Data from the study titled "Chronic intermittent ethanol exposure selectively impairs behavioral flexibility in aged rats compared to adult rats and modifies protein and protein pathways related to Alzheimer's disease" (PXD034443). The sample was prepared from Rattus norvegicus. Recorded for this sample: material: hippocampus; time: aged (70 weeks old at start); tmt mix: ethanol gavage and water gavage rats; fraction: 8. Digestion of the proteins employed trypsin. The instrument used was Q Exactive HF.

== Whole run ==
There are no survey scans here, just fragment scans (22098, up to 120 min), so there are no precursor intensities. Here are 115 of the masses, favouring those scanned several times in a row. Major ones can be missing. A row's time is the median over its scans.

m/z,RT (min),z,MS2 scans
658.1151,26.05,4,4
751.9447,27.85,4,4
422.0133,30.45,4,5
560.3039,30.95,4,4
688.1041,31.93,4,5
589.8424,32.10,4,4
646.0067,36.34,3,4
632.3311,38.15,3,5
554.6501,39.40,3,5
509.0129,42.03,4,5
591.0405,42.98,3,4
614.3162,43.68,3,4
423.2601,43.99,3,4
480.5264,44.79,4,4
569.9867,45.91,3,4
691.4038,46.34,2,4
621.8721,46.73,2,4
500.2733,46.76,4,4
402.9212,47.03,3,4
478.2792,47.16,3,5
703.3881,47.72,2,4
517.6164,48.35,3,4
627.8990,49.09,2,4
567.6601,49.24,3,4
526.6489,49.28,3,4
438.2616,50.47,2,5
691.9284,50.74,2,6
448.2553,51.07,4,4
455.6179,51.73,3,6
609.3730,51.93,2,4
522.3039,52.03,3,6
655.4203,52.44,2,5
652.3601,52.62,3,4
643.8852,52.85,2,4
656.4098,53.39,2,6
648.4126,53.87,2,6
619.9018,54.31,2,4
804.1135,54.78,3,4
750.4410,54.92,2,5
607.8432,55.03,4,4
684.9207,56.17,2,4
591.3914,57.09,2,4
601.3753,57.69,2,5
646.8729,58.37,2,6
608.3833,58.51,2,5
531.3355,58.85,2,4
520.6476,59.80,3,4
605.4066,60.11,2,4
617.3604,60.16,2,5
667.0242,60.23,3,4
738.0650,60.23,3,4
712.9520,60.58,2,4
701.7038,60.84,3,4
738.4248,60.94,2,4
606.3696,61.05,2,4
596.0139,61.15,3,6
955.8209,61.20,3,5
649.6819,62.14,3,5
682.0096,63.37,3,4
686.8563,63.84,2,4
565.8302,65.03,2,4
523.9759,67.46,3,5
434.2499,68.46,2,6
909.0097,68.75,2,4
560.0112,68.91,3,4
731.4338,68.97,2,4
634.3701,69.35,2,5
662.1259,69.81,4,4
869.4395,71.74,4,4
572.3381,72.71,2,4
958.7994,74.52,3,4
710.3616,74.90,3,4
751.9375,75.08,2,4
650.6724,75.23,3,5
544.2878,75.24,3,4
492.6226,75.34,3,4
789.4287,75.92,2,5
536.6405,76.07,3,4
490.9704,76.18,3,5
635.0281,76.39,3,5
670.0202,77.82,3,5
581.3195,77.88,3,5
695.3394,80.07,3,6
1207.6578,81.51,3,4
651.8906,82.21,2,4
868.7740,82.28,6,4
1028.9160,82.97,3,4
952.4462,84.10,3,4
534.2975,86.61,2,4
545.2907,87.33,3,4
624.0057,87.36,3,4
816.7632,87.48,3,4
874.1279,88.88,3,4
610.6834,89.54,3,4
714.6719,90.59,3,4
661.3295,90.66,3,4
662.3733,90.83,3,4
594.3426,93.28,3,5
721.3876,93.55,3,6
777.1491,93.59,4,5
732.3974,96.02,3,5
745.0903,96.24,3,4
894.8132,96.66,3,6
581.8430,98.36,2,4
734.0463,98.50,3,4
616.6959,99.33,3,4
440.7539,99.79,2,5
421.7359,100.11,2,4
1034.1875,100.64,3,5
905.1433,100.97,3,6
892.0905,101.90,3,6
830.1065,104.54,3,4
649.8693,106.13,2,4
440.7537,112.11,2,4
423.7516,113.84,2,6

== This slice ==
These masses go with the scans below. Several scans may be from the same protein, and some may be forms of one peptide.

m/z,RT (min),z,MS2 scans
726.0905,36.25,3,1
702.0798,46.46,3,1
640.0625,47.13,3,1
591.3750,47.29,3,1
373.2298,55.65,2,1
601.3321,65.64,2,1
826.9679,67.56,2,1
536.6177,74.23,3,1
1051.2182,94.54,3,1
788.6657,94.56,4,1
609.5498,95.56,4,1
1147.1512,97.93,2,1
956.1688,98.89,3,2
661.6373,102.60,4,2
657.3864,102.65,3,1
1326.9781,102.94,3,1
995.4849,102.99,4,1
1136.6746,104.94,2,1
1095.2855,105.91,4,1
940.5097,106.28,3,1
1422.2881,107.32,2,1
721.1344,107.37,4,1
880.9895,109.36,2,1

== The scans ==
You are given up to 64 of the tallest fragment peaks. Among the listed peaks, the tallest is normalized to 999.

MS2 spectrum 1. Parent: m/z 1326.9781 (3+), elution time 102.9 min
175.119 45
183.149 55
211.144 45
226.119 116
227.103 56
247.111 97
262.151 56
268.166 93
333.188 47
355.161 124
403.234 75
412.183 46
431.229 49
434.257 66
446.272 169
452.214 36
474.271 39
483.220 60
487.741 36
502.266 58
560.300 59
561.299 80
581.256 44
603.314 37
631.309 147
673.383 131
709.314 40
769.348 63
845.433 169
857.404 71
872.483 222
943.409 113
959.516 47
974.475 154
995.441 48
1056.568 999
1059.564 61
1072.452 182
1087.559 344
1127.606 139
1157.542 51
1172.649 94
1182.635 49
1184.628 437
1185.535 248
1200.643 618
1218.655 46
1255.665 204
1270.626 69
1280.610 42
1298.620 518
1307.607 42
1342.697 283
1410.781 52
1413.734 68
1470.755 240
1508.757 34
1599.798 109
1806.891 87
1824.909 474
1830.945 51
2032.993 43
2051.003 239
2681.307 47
Match: [TMTpro]-EGS[Phospho]LGDELLPLGYAEPEPQEGASAGAPSPTLDLASR 95%
From: Potassium channel tetramerization domain containing 12 (Kctd12, A0A8I5Y7I2)
Annotation: y1 at 175.12; int. LP-CO at 183.15; int. LP at 211.14; int. PQ at 226.12; int. EP at 227.10; y2 at 262.15; int. PLG at 268.17; y3 at 333.19; int. EPQ at 355.16; int. PQEG at 412.18; int. PLGY at 431.23; b1 at 434.26; y4 at 446.27; int. PEPQ at 452.21; int. PQEGA at 483.22; int. PLGYA at 502.27; b3-H3PO4 at 560.30; y5 at 561.30; int. PEPQE at 581.26; int. PLGYAE at 631.31; b4-H3PO4 at 673.38; b6-H3PO4 at 845.43; y8 at 872.48; b6 at 943.41; y9 at 959.52; b7-H3PO4 at 974.48; y10 at 1056.57; b7 at 1072.45; b8-H3PO4 at 1087.56; y11 at 1127.61; a8 at 1157.54; y12 at 1184.63; b8 at 1185.54; b9-H3PO4 at 1200.64; y13 at 1255.67; a9 at 1270.63; b9-H2O at 1280.61; b9 at 1298.62; y14 at 1342.70; b11-H3PO4 at 1410.78; y15 at 1413.73; y16 at 1470.76; b11 at 1508.76; y17 at 1599.80; y19-H2O at 1806.89; y19 at 1824.91; b15-H3PO4 at 1830.95; y21-H2O at 2032.99; y21 at 2051.00; y27 at 2681.31

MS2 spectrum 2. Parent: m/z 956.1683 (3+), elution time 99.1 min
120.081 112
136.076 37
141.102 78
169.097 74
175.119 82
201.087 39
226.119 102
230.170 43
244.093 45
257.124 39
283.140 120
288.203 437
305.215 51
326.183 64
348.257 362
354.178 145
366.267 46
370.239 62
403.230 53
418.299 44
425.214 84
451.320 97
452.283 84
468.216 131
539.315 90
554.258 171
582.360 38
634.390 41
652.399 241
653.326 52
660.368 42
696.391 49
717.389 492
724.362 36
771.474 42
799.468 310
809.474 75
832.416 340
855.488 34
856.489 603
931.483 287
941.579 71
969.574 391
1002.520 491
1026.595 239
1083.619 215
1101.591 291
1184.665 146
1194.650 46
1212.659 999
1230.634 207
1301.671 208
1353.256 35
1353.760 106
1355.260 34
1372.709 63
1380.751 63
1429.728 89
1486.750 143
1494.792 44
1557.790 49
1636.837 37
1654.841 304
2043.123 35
Match: [TMTpro]-FSLFGLGGEPAGGAAEVAVDGGTVDLR 99%
From: Golgi-resident adenosine 3',5'-bisphosphate 3'-phosphatase (Bpnt2, D4AD37)
Annotation: imm(F) at 120.08; int. PA-CO at 141.10; int. PA at 169.10; y1 at 175.12; int. AE at 201.09; int. PAG at 226.12; int. GGE at 244.09; int. AGGA at 257.12; int. PAGG at 283.14; y2 at 288.20; cleaved tag at 305.22; int. PAGGA at 354.18; y3 at 403.23; int. PAGGAA at 425.21; b1 at 452.28; b2 at 539.32; b3-H2O at 634.39; b3 at 652.40; y6 at 660.37; y7 at 717.39; a4 at 771.47; b4 at 799.47; y8 at 832.42; b5 at 856.49; y9 at 931.48; a6 at 941.58; b6 at 969.57; y10 at 1002.52; b7 at 1026.60; b8 at 1083.62; y11 at 1101.59; a9 at 1184.67; b9-H2O at 1194.65; b9 at 1212.66; y12 at 1230.63; y13 at 1301.67; y14 at 1372.71; b11 at 1380.75; y15 at 1429.73; y16 at 1486.75; b13 at 1494.79; y17 at 1557.79; y18 at 1654.84

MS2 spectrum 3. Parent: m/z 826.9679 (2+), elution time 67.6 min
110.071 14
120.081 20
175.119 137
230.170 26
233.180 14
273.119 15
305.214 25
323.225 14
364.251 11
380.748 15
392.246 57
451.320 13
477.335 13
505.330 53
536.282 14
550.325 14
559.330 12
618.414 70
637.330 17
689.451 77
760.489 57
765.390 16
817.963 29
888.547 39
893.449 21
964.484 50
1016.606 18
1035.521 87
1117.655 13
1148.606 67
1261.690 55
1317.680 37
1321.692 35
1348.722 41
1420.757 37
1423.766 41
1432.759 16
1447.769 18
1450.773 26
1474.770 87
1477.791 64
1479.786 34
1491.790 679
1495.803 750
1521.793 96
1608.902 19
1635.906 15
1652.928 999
Match: [TMTpro]-SLLAAQQTFVDR 99%
From: Phosphatidylinositol 3-kinase catalytic subunit type 3 (Pik3c3, O88763)
Annotation: imm(F) at 120.08; y1 at 175.12; y2-NH3 at 273.12; cleaved tag at 305.21; a1 at 364.25; b1 at 392.25; a2 at 477.34; b2 at 505.33; y4 at 536.28; b3 at 618.41; y5 at 637.33; b4 at 689.45; b5 at 760.49; y6 at 765.39; precursor-H2O^2 at 817.96; b6 at 888.55; y7 at 893.45; y8 at 964.48; b7 at 1016.61; y9 at 1035.52; b8 at 1117.66; y10 at 1148.61; y11 at 1261.69; precursor at 1652.93

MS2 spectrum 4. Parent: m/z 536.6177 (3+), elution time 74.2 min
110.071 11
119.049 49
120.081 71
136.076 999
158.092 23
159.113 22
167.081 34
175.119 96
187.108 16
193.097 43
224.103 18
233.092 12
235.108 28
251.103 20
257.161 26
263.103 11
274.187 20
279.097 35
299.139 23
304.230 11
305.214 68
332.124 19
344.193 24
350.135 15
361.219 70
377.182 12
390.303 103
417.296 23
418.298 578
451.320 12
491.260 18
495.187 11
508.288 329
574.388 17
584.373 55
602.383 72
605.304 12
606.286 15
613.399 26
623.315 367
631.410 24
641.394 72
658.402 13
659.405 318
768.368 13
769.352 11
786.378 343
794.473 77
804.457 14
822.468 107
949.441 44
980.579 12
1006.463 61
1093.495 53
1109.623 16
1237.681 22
Match: [TMTpro]-LPSGYYDFSVR 99%
From: Dolichyl-diphosphooligosaccharide--protein glycosyltransferase subunit 2 (Rpn2, P25235)
Annotation: imm(F) at 120.08; imm(Y) at 136.08; y1-NH3 at 158.09; int. SV-CO at 159.11; y1 at 175.12; int. SV at 187.11; int. FS at 235.11; int. YD-CO at 251.10; y2-NH3 at 257.16; int. DF at 263.10; y2 at 274.19; int. YD at 279.10; cleaved tag at 305.21; int. DFS-H2O at 332.12; y3-NH3 at 344.19; int. DFS at 350.14; y3 at 361.22; a1 at 390.30; b1 at 418.30; y4-NH3 at 491.26; y4 at 508.29; a3 at 574.39; b3-H2O at 584.37; b3 at 602.38; y5-H2O at 605.30; y5-NH3 at 606.29; y5 at 623.32; a4 at 631.41; b4-H2O at 641.39; b4 at 659.41; y6-H2O at 768.37; y6-NH3 at 769.35; y6 at 786.38; a5 at 794.47; b5-H2O at 804.46; b5 at 822.47; y7 at 949.44; y8 at 1006.46; y9 at 1093.50

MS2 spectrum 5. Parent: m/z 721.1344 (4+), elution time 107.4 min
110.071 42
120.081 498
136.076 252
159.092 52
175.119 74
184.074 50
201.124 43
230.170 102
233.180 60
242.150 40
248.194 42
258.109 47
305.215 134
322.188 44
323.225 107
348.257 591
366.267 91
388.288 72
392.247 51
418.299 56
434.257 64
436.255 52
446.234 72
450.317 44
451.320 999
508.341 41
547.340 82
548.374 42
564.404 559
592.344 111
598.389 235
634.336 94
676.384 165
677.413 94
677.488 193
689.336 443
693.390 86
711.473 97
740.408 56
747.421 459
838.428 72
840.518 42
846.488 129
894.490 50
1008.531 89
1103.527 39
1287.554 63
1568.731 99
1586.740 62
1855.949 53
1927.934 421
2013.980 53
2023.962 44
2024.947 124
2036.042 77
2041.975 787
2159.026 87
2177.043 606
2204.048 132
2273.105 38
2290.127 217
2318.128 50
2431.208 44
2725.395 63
Match: [TMTpro]-ELEAVC[Carbamidomethyl]QDVLSLLDNYLIK[TMTpro] with a calcium ion in place of two protons (+37.947 Da); the site is not settled 90%
From: 14-3-3 protein gamma (Ywhag, P61983)
Annotation: imm(Y) at 136.08; int. LS at 201.12; cleaved tag at 305.22; b1 at 434.26; y1 at 451.32; b2 at 547.34; y2 at 564.40; b3 at 676.38; y3 at 677.49; b4 at 747.42; b5 at 846.49; b8 at 1287.55; b11-H2O at 1568.73; b11 at 1586.74; b14 at 1927.93; a15 at 2013.98; b15-H2O at 2023.96; b15-NH3 at 2024.95; y14 at 2036.04; b15 at 2041.98; a17 at 2290.13; b17 at 2318.13; b18 at 2431.21

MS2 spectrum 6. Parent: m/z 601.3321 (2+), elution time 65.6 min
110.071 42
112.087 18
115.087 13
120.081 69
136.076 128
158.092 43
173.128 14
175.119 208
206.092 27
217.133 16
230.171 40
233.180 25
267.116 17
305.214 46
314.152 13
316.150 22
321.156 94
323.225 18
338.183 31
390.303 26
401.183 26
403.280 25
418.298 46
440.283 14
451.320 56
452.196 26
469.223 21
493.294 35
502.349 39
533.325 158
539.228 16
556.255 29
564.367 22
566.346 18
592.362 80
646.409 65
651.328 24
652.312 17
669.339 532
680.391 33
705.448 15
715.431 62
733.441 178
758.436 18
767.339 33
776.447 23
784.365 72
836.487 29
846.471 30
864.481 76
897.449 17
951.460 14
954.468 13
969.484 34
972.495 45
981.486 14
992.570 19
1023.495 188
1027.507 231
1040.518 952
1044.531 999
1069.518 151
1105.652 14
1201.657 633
Match: [TMTpro]-IDLSMYR 99%
From: Protein unc-13 homolog A (Unc13a, Q62768)
Annotation: imm(R-NH3) at 112.09; imm(Y) at 136.08; y1-NH3 at 158.09; y1 at 175.12; cleaved tag at 305.21; int. DLS at 316.15; y2-NH3 at 321.16; y2 at 338.18; a1 at 390.30; b1 at 418.30; y3-NH3 at 452.20; y3 at 469.22; b2 at 533.33; y4-NH3 at 539.23; y4 at 556.26; b3 at 646.41; y5-H2O at 651.33; y5-NH3 at 652.31; y5 at 669.34; a4 at 705.45; b4-H2O at 715.43; b4 at 733.44; y6-NH3 at 767.34; y6 at 784.37; a5 at 836.49; b5-H2O at 846.47; b5 at 864.48; precursor at 1201.66

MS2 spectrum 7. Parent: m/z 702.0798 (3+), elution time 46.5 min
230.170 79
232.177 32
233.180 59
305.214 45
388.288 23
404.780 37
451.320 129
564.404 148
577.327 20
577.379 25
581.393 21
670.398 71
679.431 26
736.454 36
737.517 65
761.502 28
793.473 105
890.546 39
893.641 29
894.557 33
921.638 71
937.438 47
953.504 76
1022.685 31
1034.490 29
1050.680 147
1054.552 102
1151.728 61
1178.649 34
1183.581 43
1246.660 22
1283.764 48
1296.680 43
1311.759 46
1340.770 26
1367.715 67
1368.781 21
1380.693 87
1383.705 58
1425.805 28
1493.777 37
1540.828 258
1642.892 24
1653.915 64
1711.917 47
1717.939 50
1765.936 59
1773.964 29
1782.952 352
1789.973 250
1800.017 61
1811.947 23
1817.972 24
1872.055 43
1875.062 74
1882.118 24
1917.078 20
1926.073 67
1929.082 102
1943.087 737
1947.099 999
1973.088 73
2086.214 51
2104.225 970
Match: [TMTpro]-K[TMTpro]ALETC[Carbamidomethyl]GGDLK[TMTpro] 99%
From: Elongation factor Ts, mitochondrial (Tsfm, Q9QYU2)
Annotation: cleaved tag at 305.21; b2^2 at 404.78; y1 at 451.32; y2 at 564.40; y3 at 679.43; y4 at 736.45; b1 at 737.52; y5 at 793.47; a3 at 893.64; b3 at 921.64; y6 at 953.50; a4 at 1022.69; b4 at 1050.68; y7 at 1054.55; b5 at 1151.73; a6 at 1283.76; y9 at 1296.68; b6 at 1311.76; y10 at 1367.72; b7 at 1368.78; b8 at 1425.81; b9 at 1540.83; b10 at 1653.92; precursor at 2104.23

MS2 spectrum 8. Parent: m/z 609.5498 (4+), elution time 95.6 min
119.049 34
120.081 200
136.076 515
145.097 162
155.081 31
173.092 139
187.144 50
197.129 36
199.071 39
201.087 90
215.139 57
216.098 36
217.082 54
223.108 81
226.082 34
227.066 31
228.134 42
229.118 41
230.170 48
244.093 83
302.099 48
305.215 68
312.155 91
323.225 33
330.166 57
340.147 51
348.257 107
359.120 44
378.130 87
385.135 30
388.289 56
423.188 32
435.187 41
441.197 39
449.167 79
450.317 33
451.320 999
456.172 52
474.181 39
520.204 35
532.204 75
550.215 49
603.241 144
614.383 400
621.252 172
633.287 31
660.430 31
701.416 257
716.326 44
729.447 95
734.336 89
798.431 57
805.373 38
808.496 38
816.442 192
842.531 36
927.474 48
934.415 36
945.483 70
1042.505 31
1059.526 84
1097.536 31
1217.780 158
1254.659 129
Match: TAFDDAIAELDTLNEDSYK[TMTpro] 99%
From: 14-3-3 protein gamma (Ywhag, P61983)
Annotation: imm(F) at 120.08; imm(Y) at 136.08; a2 at 145.10; b2-H2O at 155.08; b2 at 173.09; int. TL-CO at 187.14; int. TL-H2O at 197.13; int. DT-H2O at 199.07; int. AE at 201.09; int. TL at 215.14; int. NE-CO at 216.10; int. DT at 217.08; int. NE-H2O at 226.08; int. LN at 228.13; int. LD at 229.12; int. NE at 244.09; int. DDA at 302.10; cleaved tag at 305.22; int. LDT-H2O at 312.16; int. LDT at 330.17; int. NED at 359.12; int. FDD at 378.13; b4 at 435.19; int. AFDD at 449.17; y1 at 451.32; b5-H2O at 532.20; b5 at 550.22; b6-H2O at 603.24; y2 at 614.38; b6 at 621.25; y3 at 701.42; b7-H2O at 716.33; b7 at 734.34; y4-H2O at 798.43; b8 at 805.37; y4 at 816.44; y5-H2O at 927.47; b9 at 934.42; y5 at 945.48; y6-NH3 at 1042.51; y6 at 1059.53

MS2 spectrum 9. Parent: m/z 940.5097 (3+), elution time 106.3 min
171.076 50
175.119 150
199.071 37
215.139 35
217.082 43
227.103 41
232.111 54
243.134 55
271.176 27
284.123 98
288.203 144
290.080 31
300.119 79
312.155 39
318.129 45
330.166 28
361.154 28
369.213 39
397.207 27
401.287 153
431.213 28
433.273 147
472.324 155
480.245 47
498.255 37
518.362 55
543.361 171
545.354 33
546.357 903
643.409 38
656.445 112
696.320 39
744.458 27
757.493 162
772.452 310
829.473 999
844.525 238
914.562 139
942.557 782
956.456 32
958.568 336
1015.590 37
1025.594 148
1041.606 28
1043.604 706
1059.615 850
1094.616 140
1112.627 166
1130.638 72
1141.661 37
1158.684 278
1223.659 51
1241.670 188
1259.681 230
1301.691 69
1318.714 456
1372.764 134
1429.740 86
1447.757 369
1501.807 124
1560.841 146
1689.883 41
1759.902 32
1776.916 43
Match: [TMTpro]-GALPEGITSELEC[Carbamidomethyl]VTNSTLAAIIR 99%
From: Wiskott-Aldrich syndrome protein family member (Wasf3, A0A8I6G8L2)
Annotation: y1 at 175.12; int. SE-H2O at 199.07; int. IT at 215.14; int. SE at 217.08; int. PE at 227.10; int. EL at 243.13; y2-NH3 at 271.18; int. PEG at 284.12; y2 at 288.20; int. EC[Carbamidomethyl] at 290.08; int. TSE-H2O at 300.12; int. SEL-H2O at 312.16; int. TSE at 318.13; int. SEL at 330.17; int. C[Carbamidomethyl]VT at 361.15; int. LPEG at 397.21; y3 at 401.29; int. ITSE at 431.21; b2 at 433.27; y4 at 472.32; int. PEGIT at 498.26; a3 at 518.36; y5 at 543.36; b3 at 546.36; b4 at 643.41; y6 at 656.45; a5 at 744.46; y7 at 757.49; b5 at 772.45; b6 at 829.47; y8 at 844.53; a7 at 914.56; b7 at 942.56; y9 at 958.57; b8-H2O at 1025.59; y10-H2O at 1041.61; b8 at 1043.60; y10 at 1059.62; b9-H2O at 1112.63; b9 at 1130.64; y11-NH3 at 1141.66; y11 at 1158.68; b10-H2O at 1241.67; b10 at 1259.68; y12-NH3 at 1301.69; y12 at 1318.71; b11 at 1372.76; y13-H2O at 1429.74; y13 at 1447.76; b12 at 1501.81; y14 at 1560.84; y15 at 1689.88; y16-NH3 at 1759.90; y16 at 1776.92

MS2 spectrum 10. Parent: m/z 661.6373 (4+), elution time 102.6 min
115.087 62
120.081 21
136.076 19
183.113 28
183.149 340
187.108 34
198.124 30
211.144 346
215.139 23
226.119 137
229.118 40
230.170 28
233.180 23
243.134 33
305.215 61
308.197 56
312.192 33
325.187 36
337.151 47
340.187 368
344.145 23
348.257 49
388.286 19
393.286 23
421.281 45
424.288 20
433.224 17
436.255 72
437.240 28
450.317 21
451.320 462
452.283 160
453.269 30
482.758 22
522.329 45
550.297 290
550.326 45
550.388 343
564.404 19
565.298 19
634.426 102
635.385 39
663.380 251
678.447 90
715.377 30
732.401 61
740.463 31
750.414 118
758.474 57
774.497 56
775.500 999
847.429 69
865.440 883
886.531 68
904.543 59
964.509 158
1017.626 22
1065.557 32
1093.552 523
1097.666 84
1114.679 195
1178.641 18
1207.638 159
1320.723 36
Match: [TMTpro]-MNLSDVELIPLPLEPQVK[TMTpro] 99%
From: Phosphatidylinositol 3-kinase catalytic subunit type 3 (Pik3c3, O88763)
Annotation: int. IP-CO at 183.15; int. PQ-CO at 198.12; int. IP at 211.14; int. EL-CO at 215.14; int. PQ at 226.12; int. VE at 229.12; int. EL at 243.13; cleaved tag at 305.22; int. PLP at 308.20; int. PQV at 325.19; int. PLE at 340.19; int. DVE at 344.15; int. IPLP at 421.28; b1 at 436.26; int. PLEP at 437.24; y1 at 451.32; int. ELIP at 453.27; b2 at 550.30; int. PLPLE at 550.33; y2 at 550.39; int. PLEPQ at 565.30; a3 at 635.39; b3 at 663.38; y3 at 678.45; b4-H2O at 732.40; b4 at 750.41; y4-NH3 at 758.47; y4 at 775.50; b5-H2O at 847.43; b5 at 865.44; y5-H2O at 886.53; y5 at 904.54; b6 at 964.51; y6 at 1017.63; a7 at 1065.56; b7 at 1093.55; y7 at 1114.68

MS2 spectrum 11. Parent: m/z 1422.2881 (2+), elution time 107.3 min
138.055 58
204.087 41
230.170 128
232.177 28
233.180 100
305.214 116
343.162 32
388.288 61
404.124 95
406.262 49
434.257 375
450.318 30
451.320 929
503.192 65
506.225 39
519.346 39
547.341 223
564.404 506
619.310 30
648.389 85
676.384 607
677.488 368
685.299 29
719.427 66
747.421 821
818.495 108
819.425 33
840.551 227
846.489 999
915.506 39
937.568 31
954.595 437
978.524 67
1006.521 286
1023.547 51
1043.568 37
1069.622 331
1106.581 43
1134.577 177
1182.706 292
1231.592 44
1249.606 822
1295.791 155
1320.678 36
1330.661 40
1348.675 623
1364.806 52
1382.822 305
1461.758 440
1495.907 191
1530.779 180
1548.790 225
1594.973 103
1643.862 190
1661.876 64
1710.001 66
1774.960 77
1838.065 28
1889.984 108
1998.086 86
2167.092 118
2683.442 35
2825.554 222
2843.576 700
Against scan 5, this peptide measures about 37.95 Da lighter. Recurring here: that scan's b1, b2, b3, b4, b5, y1, y2 and y3. Moved by the same mass: that scan's b8 to 1249.61, b11 to 1548.79, b14 to 1889.98, y14 to 1998.09.
Match: [TMTpro]-ELEAVC[Carbamidomethyl]QDVLSLLDNYLIK[TMTpro] 99%
From: 14-3-3 protein gamma (Ywhag, P61983)
Annotation: cleaved tag at 305.21; int. QDV at 343.16; int. C[Carbamidomethyl]QD at 404.12; a1 at 406.26; b1 at 434.26; y1 at 451.32; int. VC[Carbamidomethyl]QD at 503.19; int. LDNY at 506.23; a2 at 519.35; b2 at 547.34; y2 at 564.40; a3 at 648.39; b3 at 676.38; y3 at 677.49; a4 at 719.43; b4 at 747.42; a5 at 818.50; y4 at 840.55; b5 at 846.49; y5-NH3 at 937.57; y5 at 954.60; a6 at 978.52; b6 at 1006.52; y6 at 1069.62; a7 at 1106.58; b7 at 1134.58; y7 at 1182.71; b8-H2O at 1231.59; b8 at 1249.61; y8 at 1295.79; a9 at 1320.68; b9-H2O at 1330.66; b9 at 1348.68; y9-H2O at 1364.81; y9 at 1382.82; b10 at 1461.76; y10 at 1495.91; b11-H2O at 1530.78; b11 at 1548.79; y11 at 1594.97; b12-H2O at 1643.86; b12 at 1661.88; y12 at 1710.00; b13 at 1774.96; y13 at 1838.07; b14 at 1889.98; y14 at 1998.09; b16 at 2167.09; precursor at 2843.58

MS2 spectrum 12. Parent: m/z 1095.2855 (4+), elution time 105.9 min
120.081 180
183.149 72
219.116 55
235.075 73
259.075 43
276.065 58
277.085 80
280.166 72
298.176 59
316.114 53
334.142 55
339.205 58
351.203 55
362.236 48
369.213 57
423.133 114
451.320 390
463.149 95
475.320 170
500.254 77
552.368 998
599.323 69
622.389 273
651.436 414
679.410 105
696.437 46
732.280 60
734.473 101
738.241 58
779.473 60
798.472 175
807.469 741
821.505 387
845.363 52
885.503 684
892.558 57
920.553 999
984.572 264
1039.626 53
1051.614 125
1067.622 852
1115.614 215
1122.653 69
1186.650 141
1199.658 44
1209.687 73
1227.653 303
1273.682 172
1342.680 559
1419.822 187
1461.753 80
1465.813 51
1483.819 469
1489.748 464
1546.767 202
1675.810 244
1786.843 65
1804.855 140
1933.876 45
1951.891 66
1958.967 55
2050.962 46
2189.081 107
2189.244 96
Match: [TMTpro]-GLFGQLFC[Carbamidomethyl]DFGEEM[Oxidation]VLTDSNGEQPLSAMVSM[Oxidation]VTK[TMTpro] 99%
From: Ubiquitin-like modifier-activating enzyme 1 (Uba1, Q5U300)
Annotation: imm(F) at 120.08; int. SM[Oxidation] at 235.08; int. EM[Oxidation]-H2O at 259.08; int. C[Carbamidomethyl]D at 276.07; int. EM[Oxidation] at 277.09; int. PLS-H2O at 280.17; int. PLS at 298.18; int. GEE at 316.11; int. FGE at 334.14; int. QPL at 339.21; b1 at 362.24; int. PLSA at 369.21; int. FC[Carbamidomethyl]D at 423.13; y1 at 451.32; int. GEEM[Oxidation] at 463.15; b2 at 475.32; int. PLSAM at 500.25; y2 at 552.37; int. PLSAMV at 599.32; b3 at 622.39; y3 at 651.44; b4 at 679.41; y4-CH4SO at 734.47; a5 at 779.47; y4 at 798.47; b5 at 807.47; y5-CH4SO at 821.51; y5 at 885.50; a6 at 892.56; b6 at 920.55; y6 at 984.57; a7 at 1039.63; y7-CH4SO at 1051.61; b7 at 1067.62; y7 at 1115.61; y8-CH4SO at 1122.65; y8 at 1186.65; a8 at 1199.66; y9-CH4SO at 1209.69; b8 at 1227.65; y9 at 1273.68; b9 at 1342.68; y11-CH4SO at 1419.82; a10 at 1461.75; y11-H2O at 1465.81; y11 at 1483.82; b10 at 1489.75; b11 at 1546.77; b12 at 1675.81; b13-H2O at 1786.84; b13 at 1804.86; b14-H2O at 1933.88; b14 at 1951.89; b15 at 2050.96

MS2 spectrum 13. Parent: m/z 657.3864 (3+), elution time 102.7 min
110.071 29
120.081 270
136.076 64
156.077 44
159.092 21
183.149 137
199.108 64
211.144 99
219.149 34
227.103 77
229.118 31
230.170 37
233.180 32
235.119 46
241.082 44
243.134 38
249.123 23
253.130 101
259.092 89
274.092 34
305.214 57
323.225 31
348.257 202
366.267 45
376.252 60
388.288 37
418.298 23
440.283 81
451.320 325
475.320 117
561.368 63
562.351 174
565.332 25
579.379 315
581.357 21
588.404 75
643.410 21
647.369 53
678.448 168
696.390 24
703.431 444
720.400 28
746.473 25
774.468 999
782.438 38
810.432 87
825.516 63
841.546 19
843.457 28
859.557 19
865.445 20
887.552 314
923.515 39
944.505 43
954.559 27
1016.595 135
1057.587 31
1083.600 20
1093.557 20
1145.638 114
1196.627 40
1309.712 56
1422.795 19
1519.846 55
Match: [TMTpro]-AVLDAIEEFVQK[TMTpro] 99%
From: Poly [ADP-ribose] polymerase (Parp14, F1LZ05)
Annotation: imm(F) at 120.08; int. LD at 229.12; int. EE-H2O at 241.08; int. IE at 243.13; int. EE at 259.09; cleaved tag at 305.21; a1 at 348.26; b1 at 376.25; y1 at 451.32; b2 at 475.32; y2-H2O at 561.37; y2-NH3 at 562.35; y2 at 579.38; b3 at 588.40; y3 at 678.45; b4 at 703.43; a5 at 746.47; b5 at 774.47; y4 at 825.52; a6 at 859.56; b6 at 887.55; y5 at 954.56; b7 at 1016.60; y6 at 1083.60; b8 at 1145.64; b11 at 1519.85

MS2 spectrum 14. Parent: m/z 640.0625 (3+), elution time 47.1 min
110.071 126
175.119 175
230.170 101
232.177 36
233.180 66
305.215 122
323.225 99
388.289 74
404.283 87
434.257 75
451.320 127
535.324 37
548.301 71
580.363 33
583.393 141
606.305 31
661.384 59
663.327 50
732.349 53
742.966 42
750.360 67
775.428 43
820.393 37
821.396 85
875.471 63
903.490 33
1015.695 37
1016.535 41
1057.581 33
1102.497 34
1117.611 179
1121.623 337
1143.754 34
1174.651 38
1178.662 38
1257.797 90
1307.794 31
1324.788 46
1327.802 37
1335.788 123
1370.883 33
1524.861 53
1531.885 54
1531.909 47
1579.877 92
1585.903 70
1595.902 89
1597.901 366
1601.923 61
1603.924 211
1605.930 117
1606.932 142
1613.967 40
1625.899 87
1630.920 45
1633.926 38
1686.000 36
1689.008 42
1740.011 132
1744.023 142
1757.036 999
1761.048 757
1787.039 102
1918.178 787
Match: [TMTpro]-ENINQK[TMTpro]PVVLR 90%
From: DnaJ heat shock protein family (Hsp40) member C13 (Dnajc13, A0A8I6AFJ7)
Annotation: y1 at 175.12; cleaved tag at 305.22; b1 at 434.26; b2 at 548.30; y5 at 583.39; b3 at 661.38; y10^2 at 742.97; b4 at 775.43; b5 at 903.49; y6 at 1015.70; y7 at 1143.75; y8 at 1257.80; a6 at 1307.79; b6 at 1335.79; y9 at 1370.88; b8 at 1531.91; precursor at 1918.18

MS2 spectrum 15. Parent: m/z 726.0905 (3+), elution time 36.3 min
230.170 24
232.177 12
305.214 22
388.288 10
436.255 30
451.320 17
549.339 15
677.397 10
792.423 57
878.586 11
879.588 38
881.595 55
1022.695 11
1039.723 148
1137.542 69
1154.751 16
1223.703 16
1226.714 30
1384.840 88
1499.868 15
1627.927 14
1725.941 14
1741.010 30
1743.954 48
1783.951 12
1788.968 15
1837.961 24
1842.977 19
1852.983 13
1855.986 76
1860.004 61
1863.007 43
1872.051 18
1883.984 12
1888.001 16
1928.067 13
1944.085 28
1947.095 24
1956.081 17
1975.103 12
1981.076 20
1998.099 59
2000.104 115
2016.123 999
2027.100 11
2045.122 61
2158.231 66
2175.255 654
Match: [TMTpro]-MLQDTEDK[TMTpro]RK[TMTpro] 99%
From: Wiskott-Aldrich syndrome protein family member (Wasf3, A0A8I6G8L2)
Annotation: cleaved tag at 305.21; b1 at 436.26; y1 at 451.32; b2 at 549.34; b3 at 677.40; b4 at 792.42; y3-NH3 at 1022.70; y3 at 1039.72; b7 at 1137.54; y4 at 1154.75; y6 at 1384.84; y7 at 1499.87; y8 at 1627.93; b9 at 1725.94; y9 at 1741.01

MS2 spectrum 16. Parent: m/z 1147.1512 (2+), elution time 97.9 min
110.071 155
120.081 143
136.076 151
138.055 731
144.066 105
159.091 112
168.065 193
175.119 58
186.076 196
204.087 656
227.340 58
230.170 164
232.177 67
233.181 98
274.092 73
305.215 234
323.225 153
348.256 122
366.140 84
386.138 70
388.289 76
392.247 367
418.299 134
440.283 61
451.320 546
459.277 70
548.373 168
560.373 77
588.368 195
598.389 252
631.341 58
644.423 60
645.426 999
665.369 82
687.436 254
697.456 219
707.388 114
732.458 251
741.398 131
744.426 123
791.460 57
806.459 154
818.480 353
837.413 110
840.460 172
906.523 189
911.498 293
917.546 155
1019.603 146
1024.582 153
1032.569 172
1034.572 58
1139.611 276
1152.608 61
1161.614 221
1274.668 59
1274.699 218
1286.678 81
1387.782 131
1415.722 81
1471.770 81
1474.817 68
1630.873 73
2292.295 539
Match: [TMTpro]-SPVVMVDEILSSSPPK[TMTpro] 99%
From: Solute carrier family 24 member 4 (Slc24a4, A0A0G2K3S9)
Annotation: cleaved tag at 305.22; b1 at 392.25; y1 at 451.32; y2 at 548.37; a3 at 560.37; b3 at 588.37; y3 at 645.43; b4 at 687.44; y4 at 732.46; b5 at 818.48; y6 at 906.52; b6 at 917.55; y7 at 1019.60; b7 at 1032.57; b8 at 1161.61; b9 at 1274.70; b10 at 1387.78; b11 at 1474.82; b13-H2O at 1630.87

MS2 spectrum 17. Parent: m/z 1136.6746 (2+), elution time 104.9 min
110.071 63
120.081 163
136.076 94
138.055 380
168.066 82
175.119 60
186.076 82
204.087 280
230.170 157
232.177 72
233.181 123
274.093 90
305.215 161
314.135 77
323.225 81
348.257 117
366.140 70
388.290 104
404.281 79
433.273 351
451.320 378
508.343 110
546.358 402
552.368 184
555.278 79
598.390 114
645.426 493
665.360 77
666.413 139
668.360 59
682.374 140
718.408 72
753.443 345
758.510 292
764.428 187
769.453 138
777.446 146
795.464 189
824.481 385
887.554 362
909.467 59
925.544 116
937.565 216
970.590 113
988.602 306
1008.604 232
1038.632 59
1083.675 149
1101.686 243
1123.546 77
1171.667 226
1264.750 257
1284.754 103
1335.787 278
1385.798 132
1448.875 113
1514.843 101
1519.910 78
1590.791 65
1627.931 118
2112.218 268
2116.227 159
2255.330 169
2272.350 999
Match: [TMTpro]-QLVLETLYALASNTK[TMTpro] 99%
From: DnaJ heat shock protein family (Hsp40) member C13 (Dnajc13, A0A8I6AFJ7)
Annotation: imm(Y) at 136.08; cleaved tag at 305.22; b1 at 433.27; y1 at 451.32; b2 at 546.36; y2 at 552.37; b3 at 645.43; y3 at 666.41; y4 at 753.44; b4 at 758.51; y5 at 824.48; b5 at 887.55; y6 at 937.57; b6-H2O at 970.59; b6 at 988.60; y7 at 1008.60; b7-H2O at 1083.68; b7 at 1101.69; y8 at 1171.67; b8 at 1264.75; y9 at 1284.75; b9 at 1335.79; y10 at 1385.80; b10 at 1448.88; y11 at 1514.84; b11 at 1519.91; y12 at 1627.93; precursor at 2272.35

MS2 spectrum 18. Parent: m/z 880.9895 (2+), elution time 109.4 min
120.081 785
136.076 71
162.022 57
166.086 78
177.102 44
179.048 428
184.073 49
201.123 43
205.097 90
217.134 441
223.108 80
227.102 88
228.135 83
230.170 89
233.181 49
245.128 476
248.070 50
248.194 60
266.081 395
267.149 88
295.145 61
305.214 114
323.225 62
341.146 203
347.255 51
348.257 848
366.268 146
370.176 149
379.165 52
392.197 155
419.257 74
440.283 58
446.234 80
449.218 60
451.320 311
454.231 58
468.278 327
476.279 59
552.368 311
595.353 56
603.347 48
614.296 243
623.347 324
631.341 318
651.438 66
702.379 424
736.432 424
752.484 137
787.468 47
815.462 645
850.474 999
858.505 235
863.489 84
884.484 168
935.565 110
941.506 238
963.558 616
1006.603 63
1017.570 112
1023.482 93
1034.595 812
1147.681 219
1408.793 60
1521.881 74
Match: [TMTpro]-NGFLNLALPFFGF 99%
From: Ubiquitin-like modifier-activating enzyme 1 (Uba1, Q5U300)
Annotation: imm(F) at 120.08; y1 at 166.09; y2-H2O at 205.10; y2 at 223.11; cleaved tag at 305.21; y3 at 370.18; int. PFF at 392.20; b1 at 419.26; int. PFFG at 449.22; b2 at 476.28; a3 at 595.35; y5 at 614.30; b3 at 623.35; b4 at 736.43; b5 at 850.47; a6 at 935.57; b6 at 963.56; a7 at 1006.60; b7-NH3 at 1017.57; b7 at 1034.60; b8 at 1147.68

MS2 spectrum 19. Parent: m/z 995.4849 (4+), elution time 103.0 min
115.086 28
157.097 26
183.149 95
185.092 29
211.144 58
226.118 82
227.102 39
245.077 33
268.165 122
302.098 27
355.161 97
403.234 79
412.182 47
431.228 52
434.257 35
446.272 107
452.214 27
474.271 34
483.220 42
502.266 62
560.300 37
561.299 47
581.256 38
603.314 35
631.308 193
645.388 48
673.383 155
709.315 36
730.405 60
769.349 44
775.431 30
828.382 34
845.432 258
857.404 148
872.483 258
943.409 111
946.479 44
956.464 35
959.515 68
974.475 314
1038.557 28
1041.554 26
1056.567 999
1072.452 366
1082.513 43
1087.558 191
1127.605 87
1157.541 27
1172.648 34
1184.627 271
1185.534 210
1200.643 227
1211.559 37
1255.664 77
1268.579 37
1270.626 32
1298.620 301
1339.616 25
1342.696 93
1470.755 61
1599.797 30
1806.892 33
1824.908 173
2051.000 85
Same neutral mass as scan 1, at another charge and at about the same time. Recurring here: that scan's y11, y12, y13, y14, y16, y17, y19 and y21.
Match: [TMTpro]-EGS[Phospho]LGDELLPLGYAEPEPQEGASAGAPSPTLDLASR 95%
From: Potassium channel tetramerization domain containing 12 (Kctd12, A0A8I5Y7I2)
Annotation: int. PS-CO at 157.10; int. LP-CO at 183.15; int. PS at 185.09; int. LP at 211.14; int. PQ at 226.12; int. EP at 227.10; int. DE at 245.08; int. PLG at 268.17; int. GDE at 302.10; int. EPQ at 355.16; int. PQEG at 412.18; int. PLGY at 431.23; b1 at 434.26; y4 at 446.27; int. PEPQ at 452.21; int. PQEGA at 483.22; int. PLGYA at 502.27; b3-H3PO4 at 560.30; y5 at 561.30; int. PEPQE at 581.26; int. PLGYAE at 631.31; b4-H3PO4 at 673.38; b5-H3PO4 at 730.41; y7 at 775.43; b5 at 828.38; b6-H3PO4 at 845.43; y8 at 872.48; b6 at 943.41; y9 at 959.52; b7-H3PO4 at 974.48; y10-H2O at 1038.56; y10 at 1056.57; b7 at 1072.45; b8-H3PO4 at 1087.56; y11 at 1127.61; a8 at 1157.54; y12 at 1184.63; b8 at 1185.53; b9-H3PO4 at 1200.64; y13 at 1255.66; a9 at 1270.63; b9 at 1298.62; y14 at 1342.70; y16 at 1470.76; y17 at 1599.80; y19-H2O at 1806.89; y19 at 1824.91; y21 at 2051.00

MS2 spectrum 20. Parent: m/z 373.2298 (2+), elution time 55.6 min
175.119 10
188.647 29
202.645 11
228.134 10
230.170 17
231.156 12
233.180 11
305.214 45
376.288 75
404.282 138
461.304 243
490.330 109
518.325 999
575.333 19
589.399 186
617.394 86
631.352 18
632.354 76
Match: unknown

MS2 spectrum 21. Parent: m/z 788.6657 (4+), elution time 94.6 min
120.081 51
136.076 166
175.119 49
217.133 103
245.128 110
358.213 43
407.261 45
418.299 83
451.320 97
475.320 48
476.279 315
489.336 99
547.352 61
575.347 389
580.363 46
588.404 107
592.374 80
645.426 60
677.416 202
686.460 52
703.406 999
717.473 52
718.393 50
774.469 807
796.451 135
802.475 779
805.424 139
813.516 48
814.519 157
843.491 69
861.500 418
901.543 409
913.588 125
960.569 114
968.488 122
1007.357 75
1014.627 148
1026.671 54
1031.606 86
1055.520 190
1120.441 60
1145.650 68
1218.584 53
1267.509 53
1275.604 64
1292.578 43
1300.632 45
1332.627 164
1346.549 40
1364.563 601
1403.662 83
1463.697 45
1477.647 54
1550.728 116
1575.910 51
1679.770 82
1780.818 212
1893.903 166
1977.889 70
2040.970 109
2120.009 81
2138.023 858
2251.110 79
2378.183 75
Match: [TMTpro]-GNVQVVIPFLTESYSSSQDPPEK[TMTpro] with a sodium ion in place of a proton (+21.982 Da); the site is not settled 90%
From: Ubiquitin-like modifier-activating enzyme 1 (Uba1, Q5U300)
Annotation: imm(F) at 120.08; imm(Y) at 136.08; int. PF-CO at 217.13; int. PF at 245.13; int. IPF at 358.21; y1 at 451.32; b2 at 476.28; a3 at 547.35; b3 at 575.35; y2 at 580.36; y3 at 677.42; b4 at 703.41; y4 at 774.47; b5 at 802.48; b6 at 901.54; b7 at 1014.63; y9 at 1300.63; y10 at 1463.70; y11 at 1550.73; y12 at 1679.77; y13 at 1780.82; y14 at 1893.90; y15 at 2040.97; y16-H2O at 2120.01; y16 at 2138.02; y17 at 2251.11; b19 at 2378.18

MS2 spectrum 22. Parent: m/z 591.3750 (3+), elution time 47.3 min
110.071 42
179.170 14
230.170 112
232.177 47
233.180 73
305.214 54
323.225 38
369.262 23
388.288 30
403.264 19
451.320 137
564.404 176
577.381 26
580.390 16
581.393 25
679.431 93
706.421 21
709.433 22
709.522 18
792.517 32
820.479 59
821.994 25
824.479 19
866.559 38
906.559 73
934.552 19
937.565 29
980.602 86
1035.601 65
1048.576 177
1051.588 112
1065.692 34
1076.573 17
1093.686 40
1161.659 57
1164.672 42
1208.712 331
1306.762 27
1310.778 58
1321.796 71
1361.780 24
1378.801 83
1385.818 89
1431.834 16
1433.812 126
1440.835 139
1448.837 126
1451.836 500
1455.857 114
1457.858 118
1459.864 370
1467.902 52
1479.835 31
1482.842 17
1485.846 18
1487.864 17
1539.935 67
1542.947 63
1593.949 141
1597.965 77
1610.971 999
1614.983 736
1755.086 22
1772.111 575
Match: [TMTpro]-K[TMTpro]ENLDLK[TMTpro] 99%
From: Phosphatidylinositol 3-kinase catalytic subunit type 3 (Pik3c3, O88763)
Annotation: cleaved tag at 305.21; b1^2 at 369.26; y1 at 451.32; y2 at 564.40; y3 at 679.43; a1 at 709.52; y4 at 792.52; b2 at 866.56; y5 at 906.56; b3 at 980.60; y6 at 1035.60; a4 at 1065.69; b4 at 1093.69; b5 at 1208.71; b6 at 1321.80; precursor at 1772.11

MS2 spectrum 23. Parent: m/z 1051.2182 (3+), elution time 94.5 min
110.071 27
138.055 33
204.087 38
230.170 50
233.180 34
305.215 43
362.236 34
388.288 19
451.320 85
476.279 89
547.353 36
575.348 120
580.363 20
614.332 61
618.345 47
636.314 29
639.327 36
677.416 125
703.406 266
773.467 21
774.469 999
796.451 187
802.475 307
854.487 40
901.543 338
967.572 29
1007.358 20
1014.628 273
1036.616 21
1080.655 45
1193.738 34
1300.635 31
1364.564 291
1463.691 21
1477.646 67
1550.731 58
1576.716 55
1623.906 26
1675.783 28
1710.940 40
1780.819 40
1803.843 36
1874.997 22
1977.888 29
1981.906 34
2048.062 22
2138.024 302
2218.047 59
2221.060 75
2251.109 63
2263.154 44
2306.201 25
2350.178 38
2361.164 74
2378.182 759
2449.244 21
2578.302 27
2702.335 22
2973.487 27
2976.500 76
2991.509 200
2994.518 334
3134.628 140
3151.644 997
Same neutral mass as scan 21, in a different charge state and at about the same time. A modification may sit on another residue here, which would move the fragments between the two sites. Shared peaks include scan 21's b19, y1, y2, y3, y4, y13, y16 and y17.
Match: [TMTpro]-GNVQVVIPFLTESYSSSQDPPEK[TMTpro] plus a sodium ion in place of a proton (+21.982 Da), site not determined 90%
From: Ubiquitin-like modifier-activating enzyme 1 (Uba1, Q5U300)
Annotation: cleaved tag at 305.22; b1 at 362.24; y1 at 451.32; b2 at 476.28; a3 at 547.35; b3 at 575.35; y2 at 580.36; y3 at 677.42; b4 at 703.41; y4 at 774.47; b5 at 802.48; b6 at 901.54; b7 at 1014.63; b12 at 1623.91; b13 at 1710.94; y13 at 1780.82; b16 at 2048.06; y16 at 2138.02; y17 at 2251.11; b18 at 2263.15; y18 at 2350.18; b19-NH3 at 2361.16; b19 at 2378.18; y19 at 2449.24; precursor at 3151.64

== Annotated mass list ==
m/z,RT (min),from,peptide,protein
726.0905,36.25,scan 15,[TMTpro]-MLQDTEDK[TMTpro]RK[TMTpro],Wasf3
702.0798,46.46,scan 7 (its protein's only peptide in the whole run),[TMTpro]-K[TMTpro]ALETC[Carbamidomethyl]GGDLK[TMTpro],Tsfm (rests on one peptide)
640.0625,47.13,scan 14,[TMTpro]-ENINQK[TMTpro]PVVLR,Dnajc13
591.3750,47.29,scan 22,[TMTpro]-K[TMTpro]ENLDLK[TMTpro],Pik3c3
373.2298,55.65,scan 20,unknown,-
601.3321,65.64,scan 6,[TMTpro]-IDLSMYR,Unc13a
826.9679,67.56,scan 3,[TMTpro]-SLLAAQQTFVDR,Pik3c3
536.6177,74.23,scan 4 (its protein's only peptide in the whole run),[TMTpro]-LPSGYYDFSVR,Rpn2 (rests on one peptide)
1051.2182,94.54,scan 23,"[TMTpro]-GNVQVVIPFLTESYSSSQDPPEK[TMTpro] and a sodium ion in place of a proton (+21.982 Da), position not fixed by the fragments",Uba1
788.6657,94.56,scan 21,"[TMTpro]-GNVQVVIPFLTESYSSSQDPPEK[TMTpro], carrying a sodium ion in place of a proton (+21.982 Da) at an undetermined site",Uba1
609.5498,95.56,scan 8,TAFDDAIAELDTLNEDSYK[TMTpro],Ywhag
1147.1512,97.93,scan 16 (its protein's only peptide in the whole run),[TMTpro]-SPVVMVDEILSSSPPK[TMTpro],Slc24a4 (rests on one peptide)
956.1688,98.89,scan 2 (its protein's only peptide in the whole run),[TMTpro]-FSLFGLGGEPAGGAAEVAVDGGTVDLR,Bpnt2 (rests on one peptide)
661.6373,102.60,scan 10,[TMTpro]-MNLSDVELIPLPLEPQVK[TMTpro],Pik3c3
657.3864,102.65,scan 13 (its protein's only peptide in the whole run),[TMTpro]-AVLDAIEEFVQK[TMTpro],Parp14 (rests on one peptide)
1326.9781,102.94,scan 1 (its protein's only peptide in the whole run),[TMTpro]-EGS[Phospho]LGDELLPLGYAEPEPQEGASAGAPSPTLDLASR,Kctd12 (rests on one peptide)
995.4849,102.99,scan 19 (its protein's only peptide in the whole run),[TMTpro]-EGS[Phospho]LGDELLPLGYAEPEPQEGASAGAPSPTLDLASR,Kctd12 (rests on one peptide)
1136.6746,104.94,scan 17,[TMTpro]-QLVLETLYALASNTK[TMTpro],Dnajc13
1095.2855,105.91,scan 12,[TMTpro]-GLFGQLFC[Carbamidomethyl]DFGEEM[Oxidation]VLTDSNGEQPLSAMVSM[Oxidation]VTK[TMTpro],Uba1
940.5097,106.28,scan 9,[TMTpro]-GALPEGITSELEC[Carbamidomethyl]VTNSTLAAIIR,Wasf3
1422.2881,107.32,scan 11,[TMTpro]-ELEAVC[Carbamidomethyl]QDVLSLLDNYLIK[TMTpro],Ywhag
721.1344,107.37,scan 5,"[TMTpro]-ELEAVC[Carbamidomethyl]QDVLSLLDNYLIK[TMTpro], carrying a calcium ion in place of two protons (+37.947 Da) at an undetermined site",Ywhag
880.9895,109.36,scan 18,[TMTpro]-NGFLNLALPFFGF,Uba1

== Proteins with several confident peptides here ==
- Scans 3, 10 and 22: 3 peptides of Phosphatidylinositol 3-kinase catalytic subunit type 3 (Pik3c3, O88763). These scans cover residues 540-551, 583-600 and 660-666 of its 887 residues.
- Scans 5, 8 and 11: 2 peptides of 14-3-3 protein gamma (Ywhag, P61983). These scans cover residues 92-110 and 199-217 of its 247 residues.
- Scans 9 and 15: 2 peptides of Wiskott-Aldrich syndrome protein family member (Wasf3, A0A8I6G8L2). These scans cover residues 16-39 and 165-174 of its 499 residues.
- Scans 12, 18, 21 and 23: 3 peptides of Ubiquitin-like modifier-activating enzyme 1 (Uba1, Q5U300). These scans cover residues 193-226, 605-627 and 924-936 of its 1058 residues.
- Scans 14 and 17: 2 peptides of DnaJ heat shock protein family (Hsp40) member C13 (Dnajc13, A0A8I6AFJ7). These scans cover residues 736-746 and 1839-1853 of its 2251 residues.